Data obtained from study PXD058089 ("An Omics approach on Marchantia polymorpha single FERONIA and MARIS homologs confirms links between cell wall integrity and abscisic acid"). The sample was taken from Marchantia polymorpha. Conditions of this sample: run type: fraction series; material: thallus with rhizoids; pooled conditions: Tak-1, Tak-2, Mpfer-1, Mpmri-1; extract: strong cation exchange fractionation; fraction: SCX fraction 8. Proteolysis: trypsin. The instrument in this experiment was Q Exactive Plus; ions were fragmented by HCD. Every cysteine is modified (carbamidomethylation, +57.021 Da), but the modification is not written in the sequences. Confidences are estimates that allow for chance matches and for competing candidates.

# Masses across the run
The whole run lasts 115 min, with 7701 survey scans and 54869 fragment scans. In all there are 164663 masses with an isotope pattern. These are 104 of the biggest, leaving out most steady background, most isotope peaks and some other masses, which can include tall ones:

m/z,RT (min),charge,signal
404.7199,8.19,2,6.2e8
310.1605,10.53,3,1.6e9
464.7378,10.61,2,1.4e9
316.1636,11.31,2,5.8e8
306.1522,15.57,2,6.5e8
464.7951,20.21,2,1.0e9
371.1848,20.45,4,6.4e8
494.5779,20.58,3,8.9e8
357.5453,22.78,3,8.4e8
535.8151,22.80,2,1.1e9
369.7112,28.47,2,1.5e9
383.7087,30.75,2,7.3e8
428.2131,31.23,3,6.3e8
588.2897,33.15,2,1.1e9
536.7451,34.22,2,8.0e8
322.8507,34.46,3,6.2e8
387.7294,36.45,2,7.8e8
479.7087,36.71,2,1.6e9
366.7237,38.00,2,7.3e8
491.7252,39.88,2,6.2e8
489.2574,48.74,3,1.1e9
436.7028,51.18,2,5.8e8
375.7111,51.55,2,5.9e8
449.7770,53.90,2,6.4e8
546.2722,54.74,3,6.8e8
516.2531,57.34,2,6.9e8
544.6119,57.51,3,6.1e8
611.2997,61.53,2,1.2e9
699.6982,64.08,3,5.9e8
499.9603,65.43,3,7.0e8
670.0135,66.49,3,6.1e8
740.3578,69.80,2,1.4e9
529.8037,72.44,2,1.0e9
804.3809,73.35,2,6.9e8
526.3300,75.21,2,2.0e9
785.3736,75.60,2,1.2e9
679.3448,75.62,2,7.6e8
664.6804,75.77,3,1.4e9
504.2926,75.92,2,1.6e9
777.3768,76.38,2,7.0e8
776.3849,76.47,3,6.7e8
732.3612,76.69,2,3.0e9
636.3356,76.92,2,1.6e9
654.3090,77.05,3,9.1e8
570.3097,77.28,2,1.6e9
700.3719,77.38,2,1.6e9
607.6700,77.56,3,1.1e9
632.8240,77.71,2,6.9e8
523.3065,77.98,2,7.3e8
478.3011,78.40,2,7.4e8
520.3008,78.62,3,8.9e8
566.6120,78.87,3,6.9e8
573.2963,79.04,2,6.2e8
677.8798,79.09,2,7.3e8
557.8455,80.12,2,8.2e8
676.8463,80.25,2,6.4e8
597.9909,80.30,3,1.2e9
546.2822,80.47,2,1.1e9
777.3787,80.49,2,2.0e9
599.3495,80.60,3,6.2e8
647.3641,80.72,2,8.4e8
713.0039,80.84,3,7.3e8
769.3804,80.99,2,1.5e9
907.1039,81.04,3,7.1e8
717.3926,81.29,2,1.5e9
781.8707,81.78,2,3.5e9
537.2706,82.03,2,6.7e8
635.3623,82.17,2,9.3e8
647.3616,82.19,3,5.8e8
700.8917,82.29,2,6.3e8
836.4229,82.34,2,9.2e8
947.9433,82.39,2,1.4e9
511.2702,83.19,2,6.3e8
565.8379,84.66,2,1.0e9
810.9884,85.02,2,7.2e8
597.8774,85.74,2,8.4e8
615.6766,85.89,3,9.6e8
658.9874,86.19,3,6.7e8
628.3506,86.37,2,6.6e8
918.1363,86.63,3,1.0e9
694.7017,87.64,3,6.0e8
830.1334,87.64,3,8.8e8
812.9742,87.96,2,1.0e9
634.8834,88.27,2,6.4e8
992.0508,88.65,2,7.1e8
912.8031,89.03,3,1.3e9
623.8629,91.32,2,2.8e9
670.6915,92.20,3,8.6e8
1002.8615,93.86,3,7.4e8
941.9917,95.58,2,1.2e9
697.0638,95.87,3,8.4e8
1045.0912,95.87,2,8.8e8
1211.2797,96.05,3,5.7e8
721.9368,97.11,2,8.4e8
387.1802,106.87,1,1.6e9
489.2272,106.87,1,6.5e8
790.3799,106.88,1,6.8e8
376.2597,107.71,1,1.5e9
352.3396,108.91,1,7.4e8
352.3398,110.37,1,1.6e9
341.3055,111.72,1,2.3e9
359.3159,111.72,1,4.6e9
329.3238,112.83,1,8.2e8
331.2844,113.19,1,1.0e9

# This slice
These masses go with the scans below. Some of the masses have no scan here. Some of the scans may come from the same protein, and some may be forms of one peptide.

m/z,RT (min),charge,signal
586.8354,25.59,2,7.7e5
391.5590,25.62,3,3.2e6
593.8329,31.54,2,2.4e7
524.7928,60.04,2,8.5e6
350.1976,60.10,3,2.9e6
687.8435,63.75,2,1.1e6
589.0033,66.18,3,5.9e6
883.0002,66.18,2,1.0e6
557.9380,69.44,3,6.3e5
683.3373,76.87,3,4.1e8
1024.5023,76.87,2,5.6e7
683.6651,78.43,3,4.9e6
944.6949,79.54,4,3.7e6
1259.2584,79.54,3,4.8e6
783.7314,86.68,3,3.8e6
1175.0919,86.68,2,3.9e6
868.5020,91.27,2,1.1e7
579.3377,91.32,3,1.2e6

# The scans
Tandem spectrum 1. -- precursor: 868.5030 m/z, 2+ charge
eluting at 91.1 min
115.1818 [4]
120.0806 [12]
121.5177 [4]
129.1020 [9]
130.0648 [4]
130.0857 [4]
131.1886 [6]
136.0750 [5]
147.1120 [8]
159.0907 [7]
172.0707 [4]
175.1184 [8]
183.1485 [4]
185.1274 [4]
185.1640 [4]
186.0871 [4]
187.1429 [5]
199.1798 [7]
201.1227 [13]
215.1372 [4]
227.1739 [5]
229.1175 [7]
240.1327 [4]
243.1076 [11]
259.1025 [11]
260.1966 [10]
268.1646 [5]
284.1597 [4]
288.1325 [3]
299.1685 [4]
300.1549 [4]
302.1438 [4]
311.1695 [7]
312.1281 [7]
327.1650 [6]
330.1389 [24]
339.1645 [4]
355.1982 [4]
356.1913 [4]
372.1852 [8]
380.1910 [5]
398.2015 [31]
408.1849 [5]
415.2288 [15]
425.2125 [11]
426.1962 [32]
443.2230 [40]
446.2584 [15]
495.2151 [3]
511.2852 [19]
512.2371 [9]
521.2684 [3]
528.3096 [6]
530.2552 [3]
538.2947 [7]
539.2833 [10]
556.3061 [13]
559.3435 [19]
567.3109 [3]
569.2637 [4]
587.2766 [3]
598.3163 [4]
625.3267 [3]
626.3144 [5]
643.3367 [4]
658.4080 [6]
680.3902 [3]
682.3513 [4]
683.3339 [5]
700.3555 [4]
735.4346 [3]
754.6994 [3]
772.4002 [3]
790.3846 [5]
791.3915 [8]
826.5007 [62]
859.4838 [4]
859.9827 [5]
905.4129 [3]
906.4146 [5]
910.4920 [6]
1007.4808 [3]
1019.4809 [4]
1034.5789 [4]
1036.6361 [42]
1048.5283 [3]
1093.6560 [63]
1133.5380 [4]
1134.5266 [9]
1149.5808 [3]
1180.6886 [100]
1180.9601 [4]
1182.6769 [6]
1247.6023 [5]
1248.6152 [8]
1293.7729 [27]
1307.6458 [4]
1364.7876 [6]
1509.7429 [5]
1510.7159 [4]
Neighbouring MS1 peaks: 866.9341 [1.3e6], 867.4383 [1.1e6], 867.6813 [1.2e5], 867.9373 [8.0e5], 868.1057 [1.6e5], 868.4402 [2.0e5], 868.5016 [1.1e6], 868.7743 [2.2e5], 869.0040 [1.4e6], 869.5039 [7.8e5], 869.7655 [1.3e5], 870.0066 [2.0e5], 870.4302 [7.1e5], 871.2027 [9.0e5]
Sequence: LSGNALSGPIPAVLGELK
Match confidence: high, 99%
From: Leucine-rich repeat-containing N-terminal plant-type domain-containing protein (AXG93_3235s1060, A0A176WNX8)
Peak identities:
147.1120: y1
260.1966: y2
446.2584: y4
559.3435: y5
658.4080: y6
826.5007: y8
1036.6361: y10
1093.6560: y11
1180.6886: y12
1293.7729: y13
201.1227: b2
372.1852: b4
443.2230: b5
556.3061: b6
643.3367: b7
700.3555: b8
910.4920: b10
129.1020: y1-H2O
130.0857: y1-NH3
240.1327: b3-H2O
425.2125: b5-H2O
426.1962: b5-NH3
538.2947: b6-H2O
539.2833: b6-NH3
625.3267: b7-H2O
626.3144: b7-NH3
682.3513: b8-H2O
683.3339: b8-NH3
415.2288: a5
528.3096: a6
859.4838: precursor-H2O 2+
859.9827: precursor-NH3 2+
172.0707: int. GN
185.1274: int. AL
186.0871: int. NA
243.1076: int. GNA
259.1025: int. SGN
268.1646: int. GPI
299.1685: int. NAL
300.1549: int. LGE
330.1389: int. SGNA
355.1982: int. LSGP
356.1913: int. GNAL
567.3109: int. PAVLGE

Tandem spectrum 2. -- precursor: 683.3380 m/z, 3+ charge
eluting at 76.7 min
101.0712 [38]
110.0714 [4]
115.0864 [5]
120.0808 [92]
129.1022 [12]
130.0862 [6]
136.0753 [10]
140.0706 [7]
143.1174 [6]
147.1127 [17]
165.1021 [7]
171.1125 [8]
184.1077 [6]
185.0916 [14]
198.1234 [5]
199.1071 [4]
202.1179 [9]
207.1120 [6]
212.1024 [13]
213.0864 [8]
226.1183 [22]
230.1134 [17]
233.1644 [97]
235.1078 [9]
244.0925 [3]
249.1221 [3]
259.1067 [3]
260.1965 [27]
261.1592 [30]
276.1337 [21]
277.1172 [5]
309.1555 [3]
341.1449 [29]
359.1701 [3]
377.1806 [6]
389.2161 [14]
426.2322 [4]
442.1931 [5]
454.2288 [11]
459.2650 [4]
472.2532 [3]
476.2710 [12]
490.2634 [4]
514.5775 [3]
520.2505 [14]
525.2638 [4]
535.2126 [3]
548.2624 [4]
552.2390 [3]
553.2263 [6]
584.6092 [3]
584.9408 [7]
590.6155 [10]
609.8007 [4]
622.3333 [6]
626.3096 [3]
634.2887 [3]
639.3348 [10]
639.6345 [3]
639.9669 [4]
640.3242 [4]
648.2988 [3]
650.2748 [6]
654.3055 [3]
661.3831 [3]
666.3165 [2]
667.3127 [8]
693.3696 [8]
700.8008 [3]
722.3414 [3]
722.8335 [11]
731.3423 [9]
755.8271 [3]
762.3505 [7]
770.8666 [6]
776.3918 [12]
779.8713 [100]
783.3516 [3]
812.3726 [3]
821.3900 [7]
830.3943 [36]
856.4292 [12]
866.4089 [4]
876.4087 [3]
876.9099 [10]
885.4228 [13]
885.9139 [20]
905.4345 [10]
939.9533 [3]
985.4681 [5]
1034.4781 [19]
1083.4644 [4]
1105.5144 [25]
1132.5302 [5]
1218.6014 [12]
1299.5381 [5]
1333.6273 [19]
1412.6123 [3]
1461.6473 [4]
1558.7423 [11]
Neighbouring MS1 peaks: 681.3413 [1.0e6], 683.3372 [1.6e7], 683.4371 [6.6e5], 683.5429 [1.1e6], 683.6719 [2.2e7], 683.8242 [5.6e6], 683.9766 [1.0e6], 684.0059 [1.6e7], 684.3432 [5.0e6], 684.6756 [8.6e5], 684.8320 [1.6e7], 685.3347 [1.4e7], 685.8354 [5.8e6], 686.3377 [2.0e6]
Sequence: LFQTPQDLAEEHYSELK
Match confidence: high, 99%
From: Nucleoside diphosphate kinase (Mp_5g03780, A0AAF6BEN1)
Peak identities:
147.1127: y1
260.1965: y2
476.2710: y4
639.3348: y5
776.3918: y6
905.4345: y7
1034.4781: y8
1105.5144: y9
1218.6014: y10
609.8007: y10 2+
1333.6273: y11
667.3127: y11 2+
731.3423: y12 2+
1558.7423: y13
779.8713: y13 2+
261.1592: b2
389.2161: b3
490.2634: b4
830.3943: b7
129.1022: y1-H2O
130.0862: y1-NH3
722.3414: y12-H2O 2+
722.8335: y12-NH3 2+
770.8666: y13-H2O 2+
885.4228: y15-H2O 2+
472.2532: b4-H2O
233.1644: a2
171.1125: int. TP-CO
198.1234: int. PQ-CO
199.1071: int. TP
202.1179: int. QT-CO
212.1024: int. QT-H2O
226.1183: int. PQ
230.1134: int. QT
244.0925: int. QD
276.1337: int. FQ
341.1449: int. PQD
359.1701: int. FQT-H2O
377.1806: int. FQT
442.1931: int. TPQD
454.2288: int. PQDL
525.2638: int. PQDLA
654.3055: int. PQDLAE
101.0712: imm(Q)
110.0714: imm(H)
120.0808: imm(F)
136.0753: imm(Y)

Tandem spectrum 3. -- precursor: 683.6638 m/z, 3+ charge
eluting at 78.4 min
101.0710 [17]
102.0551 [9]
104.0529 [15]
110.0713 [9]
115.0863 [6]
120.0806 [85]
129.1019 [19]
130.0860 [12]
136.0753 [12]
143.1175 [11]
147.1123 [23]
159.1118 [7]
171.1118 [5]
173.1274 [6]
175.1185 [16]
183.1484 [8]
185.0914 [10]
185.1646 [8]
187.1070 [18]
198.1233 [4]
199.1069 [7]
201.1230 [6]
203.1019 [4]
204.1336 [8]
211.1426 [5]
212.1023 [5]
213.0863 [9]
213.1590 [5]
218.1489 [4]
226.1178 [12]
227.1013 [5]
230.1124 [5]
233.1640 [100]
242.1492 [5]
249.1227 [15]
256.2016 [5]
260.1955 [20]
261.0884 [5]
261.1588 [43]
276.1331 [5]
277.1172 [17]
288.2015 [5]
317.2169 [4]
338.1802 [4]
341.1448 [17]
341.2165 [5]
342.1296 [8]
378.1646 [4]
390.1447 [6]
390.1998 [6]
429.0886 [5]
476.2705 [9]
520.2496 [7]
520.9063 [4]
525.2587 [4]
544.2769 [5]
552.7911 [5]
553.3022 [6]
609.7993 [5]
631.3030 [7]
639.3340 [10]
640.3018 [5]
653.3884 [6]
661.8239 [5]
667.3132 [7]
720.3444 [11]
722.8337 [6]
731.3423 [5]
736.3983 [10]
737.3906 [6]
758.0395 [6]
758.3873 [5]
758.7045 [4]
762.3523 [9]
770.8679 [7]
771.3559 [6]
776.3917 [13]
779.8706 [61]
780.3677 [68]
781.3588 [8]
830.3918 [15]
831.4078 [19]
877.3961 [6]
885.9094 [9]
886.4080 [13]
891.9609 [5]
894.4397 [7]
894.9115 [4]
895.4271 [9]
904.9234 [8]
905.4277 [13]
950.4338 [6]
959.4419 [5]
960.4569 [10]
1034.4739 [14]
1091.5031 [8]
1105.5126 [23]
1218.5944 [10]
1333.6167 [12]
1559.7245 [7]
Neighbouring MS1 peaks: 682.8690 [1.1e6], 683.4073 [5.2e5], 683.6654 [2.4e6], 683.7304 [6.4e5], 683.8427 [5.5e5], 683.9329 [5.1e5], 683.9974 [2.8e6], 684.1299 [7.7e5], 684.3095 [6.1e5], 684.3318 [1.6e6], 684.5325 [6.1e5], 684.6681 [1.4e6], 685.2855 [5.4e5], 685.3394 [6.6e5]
Relative to scan 2, this peptide measures about 0.98 Da heavier. Recurring here: scan 2's y8, y9, y10, y10 2+, y11, y11 2+, y12 2+ and y13 2+. Moved by the same mass: scan 2's b3 to 390.1998.
Sequence: LFQ(deam)TPQDLAEEHYSELK
Match confidence: high, 99%
From: Nucleoside diphosphate kinase (Mp_5g03780, A0AAF6BEN1)
Peak identities:
147.1123: y1
260.1955: y2
476.2705: y4
639.3340: y5
776.3917: y6
905.4277: y7
1034.4739: y8
1105.5126: y9
1218.5944: y10
609.7993: y10 2+
1333.6167: y11
667.3132: y11 2+
731.3423: y12 2+
779.8706: y13 2+
830.3918: y14 2+
894.9115: y15 2+
261.1588: b2
390.1998: b3
129.1019: y1-H2O
130.0860: y1-NH3
758.3873: y6-H2O
722.8337: y12-NH3 2+
770.8679: y13-H2O 2+
771.3559: y13-NH3 2+
885.9094: y15-H2O 2+
886.4080: y15-NH3 2+
959.4419: y16-H2O 2+
233.1640: a2
171.1118: int. TP-CO
198.1233: int. PQ-CO
199.1069: int. TP
226.1178: int. PQ
249.1227: int. FQ(deam)-CO
277.1172: int. FQ(deam)
341.1448: int. PQD
378.1646: int. FQ(deam)T
101.0710: imm(Q)
102.0551: imm(E)
110.0713: imm(H)
120.0806: imm(F)
136.0753: imm(Y)
780.3677: y13 2+ M+1

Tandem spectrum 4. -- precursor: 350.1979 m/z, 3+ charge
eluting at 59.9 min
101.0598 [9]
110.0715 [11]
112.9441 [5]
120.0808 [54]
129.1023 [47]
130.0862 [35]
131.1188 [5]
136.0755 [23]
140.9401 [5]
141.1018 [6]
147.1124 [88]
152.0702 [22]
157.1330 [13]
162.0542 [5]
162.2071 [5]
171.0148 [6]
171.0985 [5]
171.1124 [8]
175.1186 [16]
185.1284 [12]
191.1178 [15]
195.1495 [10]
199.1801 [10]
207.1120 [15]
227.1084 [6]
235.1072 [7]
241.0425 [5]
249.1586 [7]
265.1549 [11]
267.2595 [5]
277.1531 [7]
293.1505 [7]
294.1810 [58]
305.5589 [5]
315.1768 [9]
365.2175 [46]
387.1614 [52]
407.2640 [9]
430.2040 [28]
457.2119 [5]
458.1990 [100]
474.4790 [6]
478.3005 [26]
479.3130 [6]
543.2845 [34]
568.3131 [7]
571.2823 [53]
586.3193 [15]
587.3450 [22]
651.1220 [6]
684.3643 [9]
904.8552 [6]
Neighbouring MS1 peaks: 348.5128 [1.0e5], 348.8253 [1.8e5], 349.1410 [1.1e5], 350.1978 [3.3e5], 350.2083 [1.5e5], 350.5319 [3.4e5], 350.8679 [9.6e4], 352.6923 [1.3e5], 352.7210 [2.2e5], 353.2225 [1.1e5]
Sequence: DRDALLAFK
Match confidence: high, 99%
From: Leucine-rich repeat-containing N-terminal plant-type domain-containing protein (AXG93_3235s1060, A0A176WNX8)
Peak identities:
147.1124: y1
294.1810: y2
365.2175: y3
478.3005: y4
387.1614: b3
458.1990: b4
571.2823: b5
684.3643: b6
129.1023: y1-H2O
130.0862: y1-NH3
277.1531: y2-NH3
430.2040: a4
543.2845: a5
157.1330: int. AL-CO
185.1284: int. AL
120.0808: imm(F)

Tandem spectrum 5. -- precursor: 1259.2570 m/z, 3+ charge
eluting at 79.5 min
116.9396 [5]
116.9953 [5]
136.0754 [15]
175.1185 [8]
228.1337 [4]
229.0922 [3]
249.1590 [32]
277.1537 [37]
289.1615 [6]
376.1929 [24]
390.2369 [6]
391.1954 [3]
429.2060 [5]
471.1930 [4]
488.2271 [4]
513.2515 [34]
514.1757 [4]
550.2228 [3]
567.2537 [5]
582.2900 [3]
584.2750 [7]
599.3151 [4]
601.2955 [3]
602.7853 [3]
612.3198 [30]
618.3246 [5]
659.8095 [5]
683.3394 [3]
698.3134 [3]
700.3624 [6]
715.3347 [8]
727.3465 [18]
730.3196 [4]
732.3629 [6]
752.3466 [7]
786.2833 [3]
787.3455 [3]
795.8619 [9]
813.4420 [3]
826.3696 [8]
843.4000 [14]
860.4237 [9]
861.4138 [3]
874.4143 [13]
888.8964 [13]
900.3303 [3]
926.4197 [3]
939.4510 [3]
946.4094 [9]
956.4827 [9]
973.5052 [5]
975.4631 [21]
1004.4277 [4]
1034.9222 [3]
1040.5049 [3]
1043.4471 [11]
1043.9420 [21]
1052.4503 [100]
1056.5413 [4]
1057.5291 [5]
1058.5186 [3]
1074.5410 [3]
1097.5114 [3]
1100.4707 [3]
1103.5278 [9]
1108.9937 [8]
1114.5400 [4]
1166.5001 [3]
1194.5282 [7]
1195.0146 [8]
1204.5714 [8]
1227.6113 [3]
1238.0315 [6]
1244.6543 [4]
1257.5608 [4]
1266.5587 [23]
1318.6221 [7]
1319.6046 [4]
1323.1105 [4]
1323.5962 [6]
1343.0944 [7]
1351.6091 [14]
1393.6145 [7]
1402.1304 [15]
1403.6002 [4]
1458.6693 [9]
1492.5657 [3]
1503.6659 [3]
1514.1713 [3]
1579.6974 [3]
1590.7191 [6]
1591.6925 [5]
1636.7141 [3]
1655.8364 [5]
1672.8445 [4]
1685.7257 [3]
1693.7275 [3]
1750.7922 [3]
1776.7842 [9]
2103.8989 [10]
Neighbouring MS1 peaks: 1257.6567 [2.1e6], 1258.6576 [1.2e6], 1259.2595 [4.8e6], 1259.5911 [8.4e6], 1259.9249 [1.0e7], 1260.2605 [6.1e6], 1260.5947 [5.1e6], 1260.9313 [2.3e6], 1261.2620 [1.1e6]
Sequence: IYLNNNQLTGLGSGNIPDDGESGQNTQTFDVHSNR
Match confidence: high, 99%
From: Leucine-rich repeat-containing N-terminal plant-type domain-containing protein (AXG93_3235s1060, A0A176WNX8)
Peak identities:
175.1185: y1
289.1615: y2
376.1929: y3
513.2515: y4
612.3198: y5
727.3465: y6
874.4143: y7
975.4631: y8
488.2271: y8 2+
1103.5278: y9
1204.5714: y10
602.7853: y10 2+
1318.6221: y11
659.8095: y11 2+
1503.6659: y13
752.3466: y13 2+
1590.7191: y14
795.8619: y14 2+
1776.7842: y16
888.8964: y16 2+
946.4094: y17 2+
2103.8989: y19
1052.4503: y19 2+
1108.9937: y20 2+
1194.5282: y22 2+
1238.0315: y23 2+
1266.5587: y24 2+
1323.1105: y25 2+
1351.6091: y26 2+
1402.1304: y27 2+
1458.6693: y28 2+
1579.6974: y30 2+
1636.7141: y31 2+
277.1537: b2
390.2369: b3
618.3246: b5
732.3629: b6
860.4237: b7
973.5052: b8
1074.5410: b9
1244.6543: b11
1672.8445: b16
787.3455: y14-NH3 2+
1043.4471: y19-H2O 2+
1043.9420: y19-NH3 2+
1100.4707: y20-NH3 2+
1257.5608: y24-H2O 2+
1343.0944: y26-NH3 2+
1393.6145: y27-NH3 2+
1514.1713: y29-NH3 2+
601.2955: b5-NH3
715.3347: b6-NH3
843.4000: b7-NH3
956.4827: b8-NH3
1056.5413: b9-H2O
1057.5291: b9-NH3
1114.5400: b10-NH3
1655.8364: b16-NH3
249.1590: a2
228.1337: int. LN
229.0922: int. NN
391.1954: int. YLN
471.1930: int. NNNQ
514.1757: int. PDDGE
136.0754: imm(Y)

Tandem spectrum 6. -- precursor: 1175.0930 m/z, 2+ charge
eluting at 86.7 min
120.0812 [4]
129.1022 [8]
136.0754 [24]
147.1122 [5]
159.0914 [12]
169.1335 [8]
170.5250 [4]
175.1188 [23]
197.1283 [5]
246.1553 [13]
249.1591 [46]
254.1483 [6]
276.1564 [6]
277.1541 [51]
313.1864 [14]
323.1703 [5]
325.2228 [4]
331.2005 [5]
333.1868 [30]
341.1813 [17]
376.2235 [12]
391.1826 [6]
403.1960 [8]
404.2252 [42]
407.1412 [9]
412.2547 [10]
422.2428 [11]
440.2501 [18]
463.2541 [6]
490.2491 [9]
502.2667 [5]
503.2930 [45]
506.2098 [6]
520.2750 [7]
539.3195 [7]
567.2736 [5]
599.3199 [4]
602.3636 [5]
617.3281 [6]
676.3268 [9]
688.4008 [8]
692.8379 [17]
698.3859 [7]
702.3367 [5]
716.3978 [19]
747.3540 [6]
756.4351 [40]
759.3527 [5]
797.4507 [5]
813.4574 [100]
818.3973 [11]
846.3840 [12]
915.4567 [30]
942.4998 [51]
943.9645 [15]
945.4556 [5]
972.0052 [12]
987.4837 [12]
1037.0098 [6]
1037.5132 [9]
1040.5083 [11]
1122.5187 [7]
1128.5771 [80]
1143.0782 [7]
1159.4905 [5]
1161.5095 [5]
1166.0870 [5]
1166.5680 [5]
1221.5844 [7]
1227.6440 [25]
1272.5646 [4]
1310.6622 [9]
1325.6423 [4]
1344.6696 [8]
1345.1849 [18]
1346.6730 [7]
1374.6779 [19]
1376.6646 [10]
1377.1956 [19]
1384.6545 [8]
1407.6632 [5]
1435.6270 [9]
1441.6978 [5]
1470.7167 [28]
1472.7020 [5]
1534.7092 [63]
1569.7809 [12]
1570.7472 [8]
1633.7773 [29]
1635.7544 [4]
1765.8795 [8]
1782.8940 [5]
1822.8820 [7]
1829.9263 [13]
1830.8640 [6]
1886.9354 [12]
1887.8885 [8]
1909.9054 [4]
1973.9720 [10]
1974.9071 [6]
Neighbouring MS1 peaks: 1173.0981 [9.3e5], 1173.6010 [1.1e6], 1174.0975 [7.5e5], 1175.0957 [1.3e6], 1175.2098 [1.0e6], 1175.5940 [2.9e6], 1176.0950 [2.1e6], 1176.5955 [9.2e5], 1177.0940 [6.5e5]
Sequence: YIVSGPVVCM(ox)VWEGPGVVASAR
Match confidence: high, 99%
From: Nucleoside diphosphate kinase (Mp_5g03780, A0AAF6BEN1)
Peak identities:
175.1188: y1
246.1553: y2
333.1868: y3
404.2252: y4
503.2930: y5
602.3636: y6
756.4351: y8
813.4574: y9
942.4998: y10
1128.5771: y11
1227.6440: y12
1374.6779: y13
1534.7092: y14
1633.7773: y15
915.4567: y17 2+
1886.9354: y18
943.9645: y18 2+
1973.9720: y19
987.4837: y19 2+
1037.0098: y20 2+
277.1541: b2
376.2235: b3
463.2541: b4
520.2750: b5
617.3281: b6
716.3978: b7
1122.5187: b10
1407.6632: b12
1470.7167: y14-CH4SO
759.3527: y14-NH3 2+
1569.7809: y15-CH4SO
502.2667: b5-H2O
599.3199: b6-H2O
698.3859: b7-H2O
797.4507: b8-H2O
1782.8940: b17-CH4SO
249.1591: a2
688.4008: a7
1166.0870: precursor-H2O 2+
1166.5680: precursor-NH3 2+
169.1335: int. PV-CO
197.1283: int. PV
254.1483: int. GPV
341.1813: int. VSGP
407.1412: int. VCM(ox)
506.2098: int. VVCM(ox)
136.0754: imm(Y)
159.0914: imm(W)
1037.5132: y20 2+ M+1

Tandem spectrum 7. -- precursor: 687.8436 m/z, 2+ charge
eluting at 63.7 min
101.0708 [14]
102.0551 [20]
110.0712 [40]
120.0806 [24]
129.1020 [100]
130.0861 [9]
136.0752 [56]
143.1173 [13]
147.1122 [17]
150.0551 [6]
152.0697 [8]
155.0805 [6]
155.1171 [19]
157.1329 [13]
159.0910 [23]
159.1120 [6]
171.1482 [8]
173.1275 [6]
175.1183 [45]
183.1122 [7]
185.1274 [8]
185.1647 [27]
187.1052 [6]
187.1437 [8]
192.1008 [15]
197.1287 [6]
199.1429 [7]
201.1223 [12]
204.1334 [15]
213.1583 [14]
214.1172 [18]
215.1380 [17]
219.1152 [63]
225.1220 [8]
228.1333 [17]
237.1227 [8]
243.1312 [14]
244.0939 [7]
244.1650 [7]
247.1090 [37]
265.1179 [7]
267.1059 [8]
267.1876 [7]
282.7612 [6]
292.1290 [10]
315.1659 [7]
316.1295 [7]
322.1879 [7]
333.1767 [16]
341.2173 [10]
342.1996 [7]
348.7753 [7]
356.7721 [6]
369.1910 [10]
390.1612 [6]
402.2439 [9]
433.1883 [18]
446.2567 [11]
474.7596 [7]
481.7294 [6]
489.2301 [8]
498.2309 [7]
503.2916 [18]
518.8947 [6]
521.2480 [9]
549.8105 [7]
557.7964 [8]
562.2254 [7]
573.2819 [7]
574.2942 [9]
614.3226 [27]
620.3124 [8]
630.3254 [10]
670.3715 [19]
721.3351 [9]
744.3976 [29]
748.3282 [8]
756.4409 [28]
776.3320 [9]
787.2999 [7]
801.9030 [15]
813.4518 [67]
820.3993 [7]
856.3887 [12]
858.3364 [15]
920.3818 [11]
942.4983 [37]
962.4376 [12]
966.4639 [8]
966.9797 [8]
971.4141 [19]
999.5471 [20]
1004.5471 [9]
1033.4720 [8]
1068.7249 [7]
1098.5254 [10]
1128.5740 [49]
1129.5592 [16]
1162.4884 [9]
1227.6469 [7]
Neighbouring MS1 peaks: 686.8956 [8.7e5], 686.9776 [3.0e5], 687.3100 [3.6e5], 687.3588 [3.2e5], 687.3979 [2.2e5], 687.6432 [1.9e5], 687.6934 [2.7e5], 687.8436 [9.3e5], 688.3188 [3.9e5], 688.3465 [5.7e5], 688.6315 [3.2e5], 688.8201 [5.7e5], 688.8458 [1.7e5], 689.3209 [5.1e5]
Compared with scan 6, the neutral mass is about 974.50 Da lighter. The peaks in common include scan 6's y1, y5, y8, y9, y10, y11 and y12.
Sequence: M(ox)VWEGPGVVASAR
Match confidence: high, 99%
From: Nucleoside diphosphate kinase (Mp_5g03780, A0AAF6BEN1)
Peak identities:
175.1183: y1
503.2916: y5
756.4409: y8
813.4518: y9
942.4983: y10
1128.5740: y11
1227.6469: y12
614.3226: y12 2+
247.1090: b2
433.1883: b3
562.2254: b4
183.1122: b2-CH4SO
369.1910: b3-CH4SO
498.2309: b4-CH4SO
219.1152: a2
102.0551: imm(E)
159.0910: imm(W)

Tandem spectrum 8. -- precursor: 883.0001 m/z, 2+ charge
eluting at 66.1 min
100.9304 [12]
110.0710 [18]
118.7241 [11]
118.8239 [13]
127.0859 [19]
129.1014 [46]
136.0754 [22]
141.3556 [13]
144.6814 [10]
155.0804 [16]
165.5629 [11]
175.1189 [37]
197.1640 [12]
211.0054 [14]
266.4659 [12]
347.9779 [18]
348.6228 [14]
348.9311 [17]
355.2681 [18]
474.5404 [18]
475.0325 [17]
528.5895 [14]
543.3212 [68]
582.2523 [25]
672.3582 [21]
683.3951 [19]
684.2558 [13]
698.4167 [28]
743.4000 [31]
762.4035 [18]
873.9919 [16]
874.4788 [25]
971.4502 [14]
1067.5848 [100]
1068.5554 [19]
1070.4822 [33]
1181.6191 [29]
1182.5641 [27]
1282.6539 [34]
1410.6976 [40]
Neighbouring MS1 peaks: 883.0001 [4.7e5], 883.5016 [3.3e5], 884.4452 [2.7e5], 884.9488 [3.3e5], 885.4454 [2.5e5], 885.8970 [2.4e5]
Sequence: KLIGATNPLNAEPGTIR
Match confidence: high, 99%
From: Nucleoside diphosphate kinase (Mp_5g03780, A0AAF6BEN1)
Peak identities:
175.1189: y1
543.3212: y5
672.3582: y6
743.4000: y7
1067.5848: y10
1181.6191: y11
1282.6539: y12
1410.6976: y14
762.4035: y15 2+
355.2681: b3
698.4167: b7
873.9919: precursor-H2O 2+
874.4788: precursor-NH3 2+
127.0859: int. PG-CO
155.0804: int. PG

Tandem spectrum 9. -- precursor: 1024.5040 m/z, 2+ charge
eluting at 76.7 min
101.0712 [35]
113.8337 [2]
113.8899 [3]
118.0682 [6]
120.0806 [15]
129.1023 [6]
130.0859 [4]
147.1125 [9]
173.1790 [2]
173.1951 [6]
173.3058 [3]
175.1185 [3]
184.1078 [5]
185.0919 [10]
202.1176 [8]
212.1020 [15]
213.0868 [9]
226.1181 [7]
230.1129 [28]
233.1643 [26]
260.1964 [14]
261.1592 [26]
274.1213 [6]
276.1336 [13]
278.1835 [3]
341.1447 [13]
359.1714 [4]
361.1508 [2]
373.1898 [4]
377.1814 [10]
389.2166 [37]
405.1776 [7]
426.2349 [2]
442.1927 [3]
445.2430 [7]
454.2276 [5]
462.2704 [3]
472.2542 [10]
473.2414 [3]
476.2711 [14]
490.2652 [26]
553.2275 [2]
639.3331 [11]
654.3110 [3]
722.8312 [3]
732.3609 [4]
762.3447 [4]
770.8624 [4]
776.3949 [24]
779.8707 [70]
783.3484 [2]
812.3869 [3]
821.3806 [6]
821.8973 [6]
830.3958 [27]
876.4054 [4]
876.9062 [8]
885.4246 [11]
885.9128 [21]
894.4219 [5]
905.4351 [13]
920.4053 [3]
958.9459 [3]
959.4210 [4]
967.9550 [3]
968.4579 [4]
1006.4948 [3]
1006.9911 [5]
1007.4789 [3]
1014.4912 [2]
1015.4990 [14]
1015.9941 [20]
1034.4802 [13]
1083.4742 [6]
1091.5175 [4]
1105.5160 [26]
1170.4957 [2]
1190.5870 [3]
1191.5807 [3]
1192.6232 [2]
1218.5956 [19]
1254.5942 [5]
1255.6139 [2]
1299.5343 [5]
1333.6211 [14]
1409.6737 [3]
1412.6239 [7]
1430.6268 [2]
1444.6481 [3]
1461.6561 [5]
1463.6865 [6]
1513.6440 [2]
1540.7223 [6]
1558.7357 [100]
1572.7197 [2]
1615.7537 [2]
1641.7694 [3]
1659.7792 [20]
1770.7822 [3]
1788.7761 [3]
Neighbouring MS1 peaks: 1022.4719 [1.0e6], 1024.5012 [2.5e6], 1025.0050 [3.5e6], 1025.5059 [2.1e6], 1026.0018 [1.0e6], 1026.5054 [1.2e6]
Same neutral mass as scan 2, in a different charge state and at about the same time. Recurring here: scan 2's y6, y7, y8, y9, y10, y11, y13 and y13 2+.
Sequence: LFQTPQDLAEEHYSELK
Match confidence: high, 99%
From: Nucleoside diphosphate kinase (Mp_5g03780, A0AAF6BEN1)
Peak identities:
147.1125: y1
260.1964: y2
476.2711: y4
639.3331: y5
776.3949: y6
905.4351: y7
1034.4802: y8
1105.5160: y9
1218.5956: y10
1333.6211: y11
1558.7357: y13
779.8707: y13 2+
894.4219: y15 2+
967.9550: y16 2+
261.1592: b2
389.2166: b3
490.2652: b4
830.3958: b7
1409.6737: b12
1572.7197: b13
1659.7792: b14
129.1023: y1-H2O
130.0859: y1-NH3
1444.6481: y12-NH3
722.8312: y12-NH3 2+
1540.7223: y13-H2O
770.8624: y13-H2O 2+
885.4246: y15-H2O 2+
958.9459: y16-H2O 2+
472.2542: b4-H2O
473.2414: b4-NH3
812.3869: b7-H2O
1254.5942: b11-H2O
1641.7694: b14-H2O
821.3806: b14-H2O 2+
1770.7822: b15-H2O
885.9128: b15-H2O 2+
233.1643: a2
462.2704: a4
1015.4990: precursor-H2O 2+
1015.9941: precursor-NH3 2+
202.1176: int. QT-CO
212.1020: int. QT-H2O
226.1181: int. PQ
230.1129: int. QT
276.1336: int. FQ
341.1447: int. PQD
359.1714: int. FQT-H2O
377.1814: int. FQT
442.1927: int. TPQD
454.2276: int. PQDL
654.3110: int. PQDLAE
101.0712: imm(Q)
120.0806: imm(F)
968.4579: y16 2+ M+1

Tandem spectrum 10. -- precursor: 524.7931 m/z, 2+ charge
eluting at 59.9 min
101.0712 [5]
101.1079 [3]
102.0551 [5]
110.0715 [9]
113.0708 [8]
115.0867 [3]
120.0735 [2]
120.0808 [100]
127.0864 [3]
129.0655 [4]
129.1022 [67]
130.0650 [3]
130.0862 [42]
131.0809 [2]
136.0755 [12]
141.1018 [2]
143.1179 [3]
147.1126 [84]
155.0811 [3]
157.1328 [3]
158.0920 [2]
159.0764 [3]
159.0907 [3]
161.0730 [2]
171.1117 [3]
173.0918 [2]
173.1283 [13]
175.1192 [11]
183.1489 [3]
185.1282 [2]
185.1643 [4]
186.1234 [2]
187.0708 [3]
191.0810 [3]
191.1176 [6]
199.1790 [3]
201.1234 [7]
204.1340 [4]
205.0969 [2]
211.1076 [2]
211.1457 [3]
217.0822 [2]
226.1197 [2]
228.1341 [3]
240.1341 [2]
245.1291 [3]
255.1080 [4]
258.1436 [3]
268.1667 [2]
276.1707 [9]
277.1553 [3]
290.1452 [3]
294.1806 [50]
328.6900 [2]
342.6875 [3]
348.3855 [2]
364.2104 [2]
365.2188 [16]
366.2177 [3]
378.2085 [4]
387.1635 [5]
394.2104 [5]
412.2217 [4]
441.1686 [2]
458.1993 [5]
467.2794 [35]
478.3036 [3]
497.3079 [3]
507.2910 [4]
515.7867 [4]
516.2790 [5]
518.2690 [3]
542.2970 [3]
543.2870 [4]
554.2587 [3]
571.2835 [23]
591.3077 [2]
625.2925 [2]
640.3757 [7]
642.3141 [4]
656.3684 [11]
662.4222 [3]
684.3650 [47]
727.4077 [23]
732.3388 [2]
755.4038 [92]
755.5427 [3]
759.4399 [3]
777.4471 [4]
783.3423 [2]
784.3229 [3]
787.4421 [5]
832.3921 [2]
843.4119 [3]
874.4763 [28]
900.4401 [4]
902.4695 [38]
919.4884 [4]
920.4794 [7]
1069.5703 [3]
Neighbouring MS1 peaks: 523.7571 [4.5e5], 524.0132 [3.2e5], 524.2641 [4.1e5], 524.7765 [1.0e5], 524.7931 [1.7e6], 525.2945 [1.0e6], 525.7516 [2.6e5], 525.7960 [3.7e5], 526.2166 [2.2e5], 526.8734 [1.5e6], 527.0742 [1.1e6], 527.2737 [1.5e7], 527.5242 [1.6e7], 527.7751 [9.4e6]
Same neutral mass as scan 4, at another charge and at about the same time. Shared peaks include that scan's b3, b4, b5, b6, y1, y2, y3 and y4.
Sequence: DRDALLAFK
Match confidence: high, 99%
From: Leucine-rich repeat-containing N-terminal plant-type domain-containing protein (AXG93_3235s1060, A0A176WNX8)
Peak identities:
147.1126: y1
294.1806: y2
365.2188: y3
478.3036: y4
662.4222: y6
777.4471: y7
467.2794: y8 2+
387.1635: b3
458.1993: b4
571.2835: b5
684.3650: b6
342.6875: b6 2+
755.4038: b7
378.2085: b7 2+
902.4695: b8
129.1022: y1-H2O
130.0862: y1-NH3
276.1707: y2-H2O
277.1553: y2-NH3
759.4399: y7-H2O
255.1080: b2-NH3
441.1686: b4-NH3
554.2587: b5-NH3
543.2870: a5
656.3684: a6
727.4077: a7
874.4763: a8
515.7867: precursor-H2O 2+
516.2790: precursor-NH3 2+
157.1328: int. AL-CO
159.0764: int. DA-CO
185.1282: int. AL
187.0708: int. DA
101.1079: imm(K)
120.0808: imm(F)

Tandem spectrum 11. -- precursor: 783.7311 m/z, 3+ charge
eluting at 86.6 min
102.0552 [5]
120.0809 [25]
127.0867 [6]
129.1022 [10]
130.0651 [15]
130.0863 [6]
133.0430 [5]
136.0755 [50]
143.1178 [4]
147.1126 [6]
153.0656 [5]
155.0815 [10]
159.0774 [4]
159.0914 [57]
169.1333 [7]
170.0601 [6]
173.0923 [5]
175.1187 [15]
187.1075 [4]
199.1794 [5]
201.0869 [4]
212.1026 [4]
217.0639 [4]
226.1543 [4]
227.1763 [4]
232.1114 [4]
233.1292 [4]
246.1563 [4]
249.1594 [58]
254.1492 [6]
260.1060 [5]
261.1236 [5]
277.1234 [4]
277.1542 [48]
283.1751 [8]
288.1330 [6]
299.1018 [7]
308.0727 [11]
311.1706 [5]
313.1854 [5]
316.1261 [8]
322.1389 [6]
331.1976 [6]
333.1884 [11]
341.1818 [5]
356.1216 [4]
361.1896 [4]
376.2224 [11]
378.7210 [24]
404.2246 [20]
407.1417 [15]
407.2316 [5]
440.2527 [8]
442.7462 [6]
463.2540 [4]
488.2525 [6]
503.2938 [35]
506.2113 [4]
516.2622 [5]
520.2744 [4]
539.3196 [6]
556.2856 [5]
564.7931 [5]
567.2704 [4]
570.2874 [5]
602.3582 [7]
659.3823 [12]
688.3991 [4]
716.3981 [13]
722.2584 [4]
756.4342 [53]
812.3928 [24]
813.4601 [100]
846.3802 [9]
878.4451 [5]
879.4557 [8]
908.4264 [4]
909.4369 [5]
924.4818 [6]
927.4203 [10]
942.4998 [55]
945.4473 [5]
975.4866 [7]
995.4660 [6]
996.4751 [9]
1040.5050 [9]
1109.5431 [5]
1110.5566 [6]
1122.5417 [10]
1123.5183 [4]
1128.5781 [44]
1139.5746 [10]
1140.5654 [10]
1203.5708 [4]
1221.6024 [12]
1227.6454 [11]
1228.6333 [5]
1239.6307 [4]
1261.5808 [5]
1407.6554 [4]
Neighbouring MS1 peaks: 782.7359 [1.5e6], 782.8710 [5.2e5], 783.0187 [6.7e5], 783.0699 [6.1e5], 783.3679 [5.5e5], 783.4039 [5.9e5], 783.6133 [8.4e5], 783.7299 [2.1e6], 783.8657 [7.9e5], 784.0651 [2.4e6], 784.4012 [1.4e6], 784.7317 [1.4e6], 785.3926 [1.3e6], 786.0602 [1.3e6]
Same neutral mass as scan 6, at another charge and at about the same time. Recurring here: that scan's y4, y5, y6, y8, y9, y10, y11 and y12.
Sequence: YIVSGPVVCM(ox)VWEGPGVVASAR
Match confidence: high, 99%
From: Nucleoside diphosphate kinase (Mp_5g03780, A0AAF6BEN1)
Peak identities:
175.1187: y1
246.1563: y2
333.1884: y3
404.2246: y4
503.2938: y5
602.3582: y6
659.3823: y7
756.4342: y8
378.7210: y8 2+
813.4601: y9
407.2316: y9 2+
942.4998: y10
1128.5781: y11
564.7931: y11 2+
1227.6454: y12
277.1542: b2
376.2224: b3
463.2540: b4
520.2744: b5
716.3981: b7
975.4866: b9
1221.6024: b11
924.4818: y10-H2O
249.1594: a2
688.3991: a7
127.0867: int. GP-CO
155.0815: int. GP
159.0774: int. AS
187.1075: int. VS
212.1026: int. GPG
232.1114: int. VC-CO
254.1492: int. GPV
260.1060: int. VC
288.1330: int. WE-CO
308.0727: int. CM(ox)
311.1706: int. GPGV
316.1261: int. WE
341.1818: int. VSGP
407.1417: int. VCM(ox)
506.2113: int. VVCM(ox)
102.0552: imm(E)
133.0430: imm(C(cam))
136.0755: imm(Y)
159.0914: imm(W)

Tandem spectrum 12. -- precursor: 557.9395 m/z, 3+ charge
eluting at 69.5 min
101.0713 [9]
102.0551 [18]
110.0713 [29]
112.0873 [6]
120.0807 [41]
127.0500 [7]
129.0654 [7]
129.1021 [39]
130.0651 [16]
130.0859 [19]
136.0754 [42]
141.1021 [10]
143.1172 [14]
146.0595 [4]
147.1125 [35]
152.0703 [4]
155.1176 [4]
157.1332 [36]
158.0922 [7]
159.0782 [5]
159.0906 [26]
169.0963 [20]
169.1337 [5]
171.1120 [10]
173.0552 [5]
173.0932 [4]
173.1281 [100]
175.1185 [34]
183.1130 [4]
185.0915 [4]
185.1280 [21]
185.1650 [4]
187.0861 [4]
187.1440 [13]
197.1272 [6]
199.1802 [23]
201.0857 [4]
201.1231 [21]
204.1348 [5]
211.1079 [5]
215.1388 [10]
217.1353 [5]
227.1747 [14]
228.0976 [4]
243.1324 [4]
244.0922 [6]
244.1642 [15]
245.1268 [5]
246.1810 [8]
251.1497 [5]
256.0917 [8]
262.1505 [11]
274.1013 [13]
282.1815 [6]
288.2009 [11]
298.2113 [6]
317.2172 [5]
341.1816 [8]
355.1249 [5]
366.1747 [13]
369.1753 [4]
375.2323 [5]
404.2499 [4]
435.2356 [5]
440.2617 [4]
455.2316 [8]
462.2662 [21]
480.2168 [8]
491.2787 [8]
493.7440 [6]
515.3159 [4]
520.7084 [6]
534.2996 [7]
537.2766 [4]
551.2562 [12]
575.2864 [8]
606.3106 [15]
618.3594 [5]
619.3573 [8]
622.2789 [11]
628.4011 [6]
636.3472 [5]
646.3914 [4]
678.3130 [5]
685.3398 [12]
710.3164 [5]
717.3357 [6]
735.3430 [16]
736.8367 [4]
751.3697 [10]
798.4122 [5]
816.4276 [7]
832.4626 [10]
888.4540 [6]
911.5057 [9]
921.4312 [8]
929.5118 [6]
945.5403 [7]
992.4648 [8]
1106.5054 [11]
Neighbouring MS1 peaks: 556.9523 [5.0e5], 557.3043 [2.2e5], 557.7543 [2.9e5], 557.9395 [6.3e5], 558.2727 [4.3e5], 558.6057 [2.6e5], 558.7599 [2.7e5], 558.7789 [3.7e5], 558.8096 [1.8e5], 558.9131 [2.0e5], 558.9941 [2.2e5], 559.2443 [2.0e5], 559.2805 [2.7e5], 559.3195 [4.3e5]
Sequence: SLDLHNAWEDSSAVK
Match confidence: high, 99%
From: C-terminal of Roc (COR) domain-containing protein (AXG93_1865s1360, A0A176WGA1)
Peak identities:
147.1125: y1
246.1810: y2
317.2172: y3
404.2499: y4
491.2787: y5
606.3106: y6
735.3430: y7
921.4312: y8
992.4648: y9
1106.5054: y10
622.2789: y11 2+
201.1231: b2
751.3697: b7
129.1021: y1-H2O
130.0859: y1-NH3
717.3357: y7-H2O
183.1130: b2-H2O
173.1281: a2
366.1747: int. DLH
480.2168: int. DLHN
102.0551: imm(E)
110.0713: imm(H)
159.0906: imm(W)

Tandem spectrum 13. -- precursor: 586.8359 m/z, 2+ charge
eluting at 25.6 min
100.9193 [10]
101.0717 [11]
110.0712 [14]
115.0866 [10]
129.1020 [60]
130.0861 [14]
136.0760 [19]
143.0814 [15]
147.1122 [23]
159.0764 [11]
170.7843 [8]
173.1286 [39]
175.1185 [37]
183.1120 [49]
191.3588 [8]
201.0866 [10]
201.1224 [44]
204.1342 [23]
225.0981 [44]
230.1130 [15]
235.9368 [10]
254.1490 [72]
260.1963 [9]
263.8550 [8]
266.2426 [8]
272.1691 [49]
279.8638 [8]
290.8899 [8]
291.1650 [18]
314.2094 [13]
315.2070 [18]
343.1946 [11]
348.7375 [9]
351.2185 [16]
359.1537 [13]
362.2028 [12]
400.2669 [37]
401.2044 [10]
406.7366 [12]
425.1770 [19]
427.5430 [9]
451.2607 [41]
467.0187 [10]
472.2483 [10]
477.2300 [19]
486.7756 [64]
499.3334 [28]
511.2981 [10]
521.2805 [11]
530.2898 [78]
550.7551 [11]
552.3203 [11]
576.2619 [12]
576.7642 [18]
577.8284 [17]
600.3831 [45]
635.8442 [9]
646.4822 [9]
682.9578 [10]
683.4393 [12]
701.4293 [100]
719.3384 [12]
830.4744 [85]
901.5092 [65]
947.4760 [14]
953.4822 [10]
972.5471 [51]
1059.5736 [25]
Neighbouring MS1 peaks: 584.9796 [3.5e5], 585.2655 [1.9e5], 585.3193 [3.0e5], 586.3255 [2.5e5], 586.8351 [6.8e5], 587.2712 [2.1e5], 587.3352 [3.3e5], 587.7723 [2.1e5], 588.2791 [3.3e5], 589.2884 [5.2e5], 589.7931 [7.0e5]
Sequence: LSAAETTVKPR
Match confidence: high, 99%
From: ATP-dependent RNA helicase (Mp_5g03860, A0AAF6BEP4)
Peak identities:
175.1185: y1
272.1691: y2
400.2669: y3
499.3334: y4
600.3831: y5
701.4293: y6
351.2185: y6 2+
830.4744: y7
972.5471: y9
486.7756: y9 2+
1059.5736: y10
530.2898: y10 2+
201.1224: b2
343.1946: b4
472.2483: b5
901.5092: b9
451.2607: b9 2+
406.7366: y7-H2O 2+
521.2805: y10-H2O 2+
183.1120: b2-H2O
254.1490: b3-H2O
173.1286: a2
577.8284: precursor-H2O 2+
115.0866: int. AA-CO
143.0814: int. AA
159.0764: int. SA
201.0866: int. AE
230.1130: int. SAA
359.1537: int. SAAE

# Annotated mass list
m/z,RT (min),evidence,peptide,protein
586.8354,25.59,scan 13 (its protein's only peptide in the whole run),LSAAETTVKPR,ATP-dependent RNA helicase (A0AAF6BEP4) (rests on one peptide)
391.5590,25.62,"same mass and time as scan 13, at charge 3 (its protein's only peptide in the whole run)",LSAAETTVKPR,ATP-dependent RNA helicase (A0AAF6BEP4) (rests on one peptide)
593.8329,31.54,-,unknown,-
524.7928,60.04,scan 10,DRDALLAFK,Leucine-rich repeat-containing N-terminal plant-type domain-containing protein (A0A176WNX8)
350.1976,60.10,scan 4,DRDALLAFK,Leucine-rich repeat-containing N-terminal plant-type domain-containing protein (A0A176WNX8)
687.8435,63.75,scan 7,M(ox)VWEGPGVVASAR,Nucleoside diphosphate kinase (A0AAF6BEN1)
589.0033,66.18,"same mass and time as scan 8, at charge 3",KLIGATNPLNAEPGTIR,Nucleoside diphosphate kinase (A0AAF6BEN1)
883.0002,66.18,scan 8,KLIGATNPLNAEPGTIR,Nucleoside diphosphate kinase (A0AAF6BEN1)
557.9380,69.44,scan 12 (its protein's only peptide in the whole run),SLDLHNAWEDSSAVK,C-terminal of Roc (COR) domain-containing protein (A0A176WGA1) (rests on one peptide)
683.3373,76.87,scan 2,LFQTPQDLAEEHYSELK,Nucleoside diphosphate kinase (A0AAF6BEN1)
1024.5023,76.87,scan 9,LFQTPQDLAEEHYSELK,Nucleoside diphosphate kinase (A0AAF6BEN1)
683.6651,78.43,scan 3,LFQ(deam)TPQDLAEEHYSELK,Nucleoside diphosphate kinase (A0AAF6BEN1)
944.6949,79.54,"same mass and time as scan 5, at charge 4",IYLNNNQLTGLGSGNIPDDGESGQNTQTFDVHSNR,Leucine-rich repeat-containing N-terminal plant-type domain-containing protein (A0A176WNX8)
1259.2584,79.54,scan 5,IYLNNNQLTGLGSGNIPDDGESGQNTQTFDVHSNR,Leucine-rich repeat-containing N-terminal plant-type domain-containing protein (A0A176WNX8)
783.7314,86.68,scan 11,YIVSGPVVCM(ox)VWEGPGVVASAR,Nucleoside diphosphate kinase (A0AAF6BEN1)
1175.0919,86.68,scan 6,YIVSGPVVCM(ox)VWEGPGVVASAR,Nucleoside diphosphate kinase (A0AAF6BEN1)
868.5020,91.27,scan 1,LSGNALSGPIPAVLGELK,Leucine-rich repeat-containing N-terminal plant-type domain-containing protein (A0A176WNX8)
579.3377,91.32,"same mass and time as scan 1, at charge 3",LSGNALSGPIPAVLGELK,Leucine-rich repeat-containing N-terminal plant-type domain-containing protein (A0A176WNX8)

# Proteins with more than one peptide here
- Scans 1, 4, 5 and 10: 3 peptides of Leucine-rich repeat-containing N-terminal plant-type domain-containing protein (AXG93_3235s1060, A0A176WNX8). These scans cover residues 33-41, 247-264 and 474-508 of its 919 residues.
- Scans 2, 3, 6, 7, 8, 9 and 11: 4 peptides of Nucleoside diphosphate kinase (Mp_5g03780, A0AAF6BEN1). These scans cover residues 127-143 and 154-192 of its 240 residues.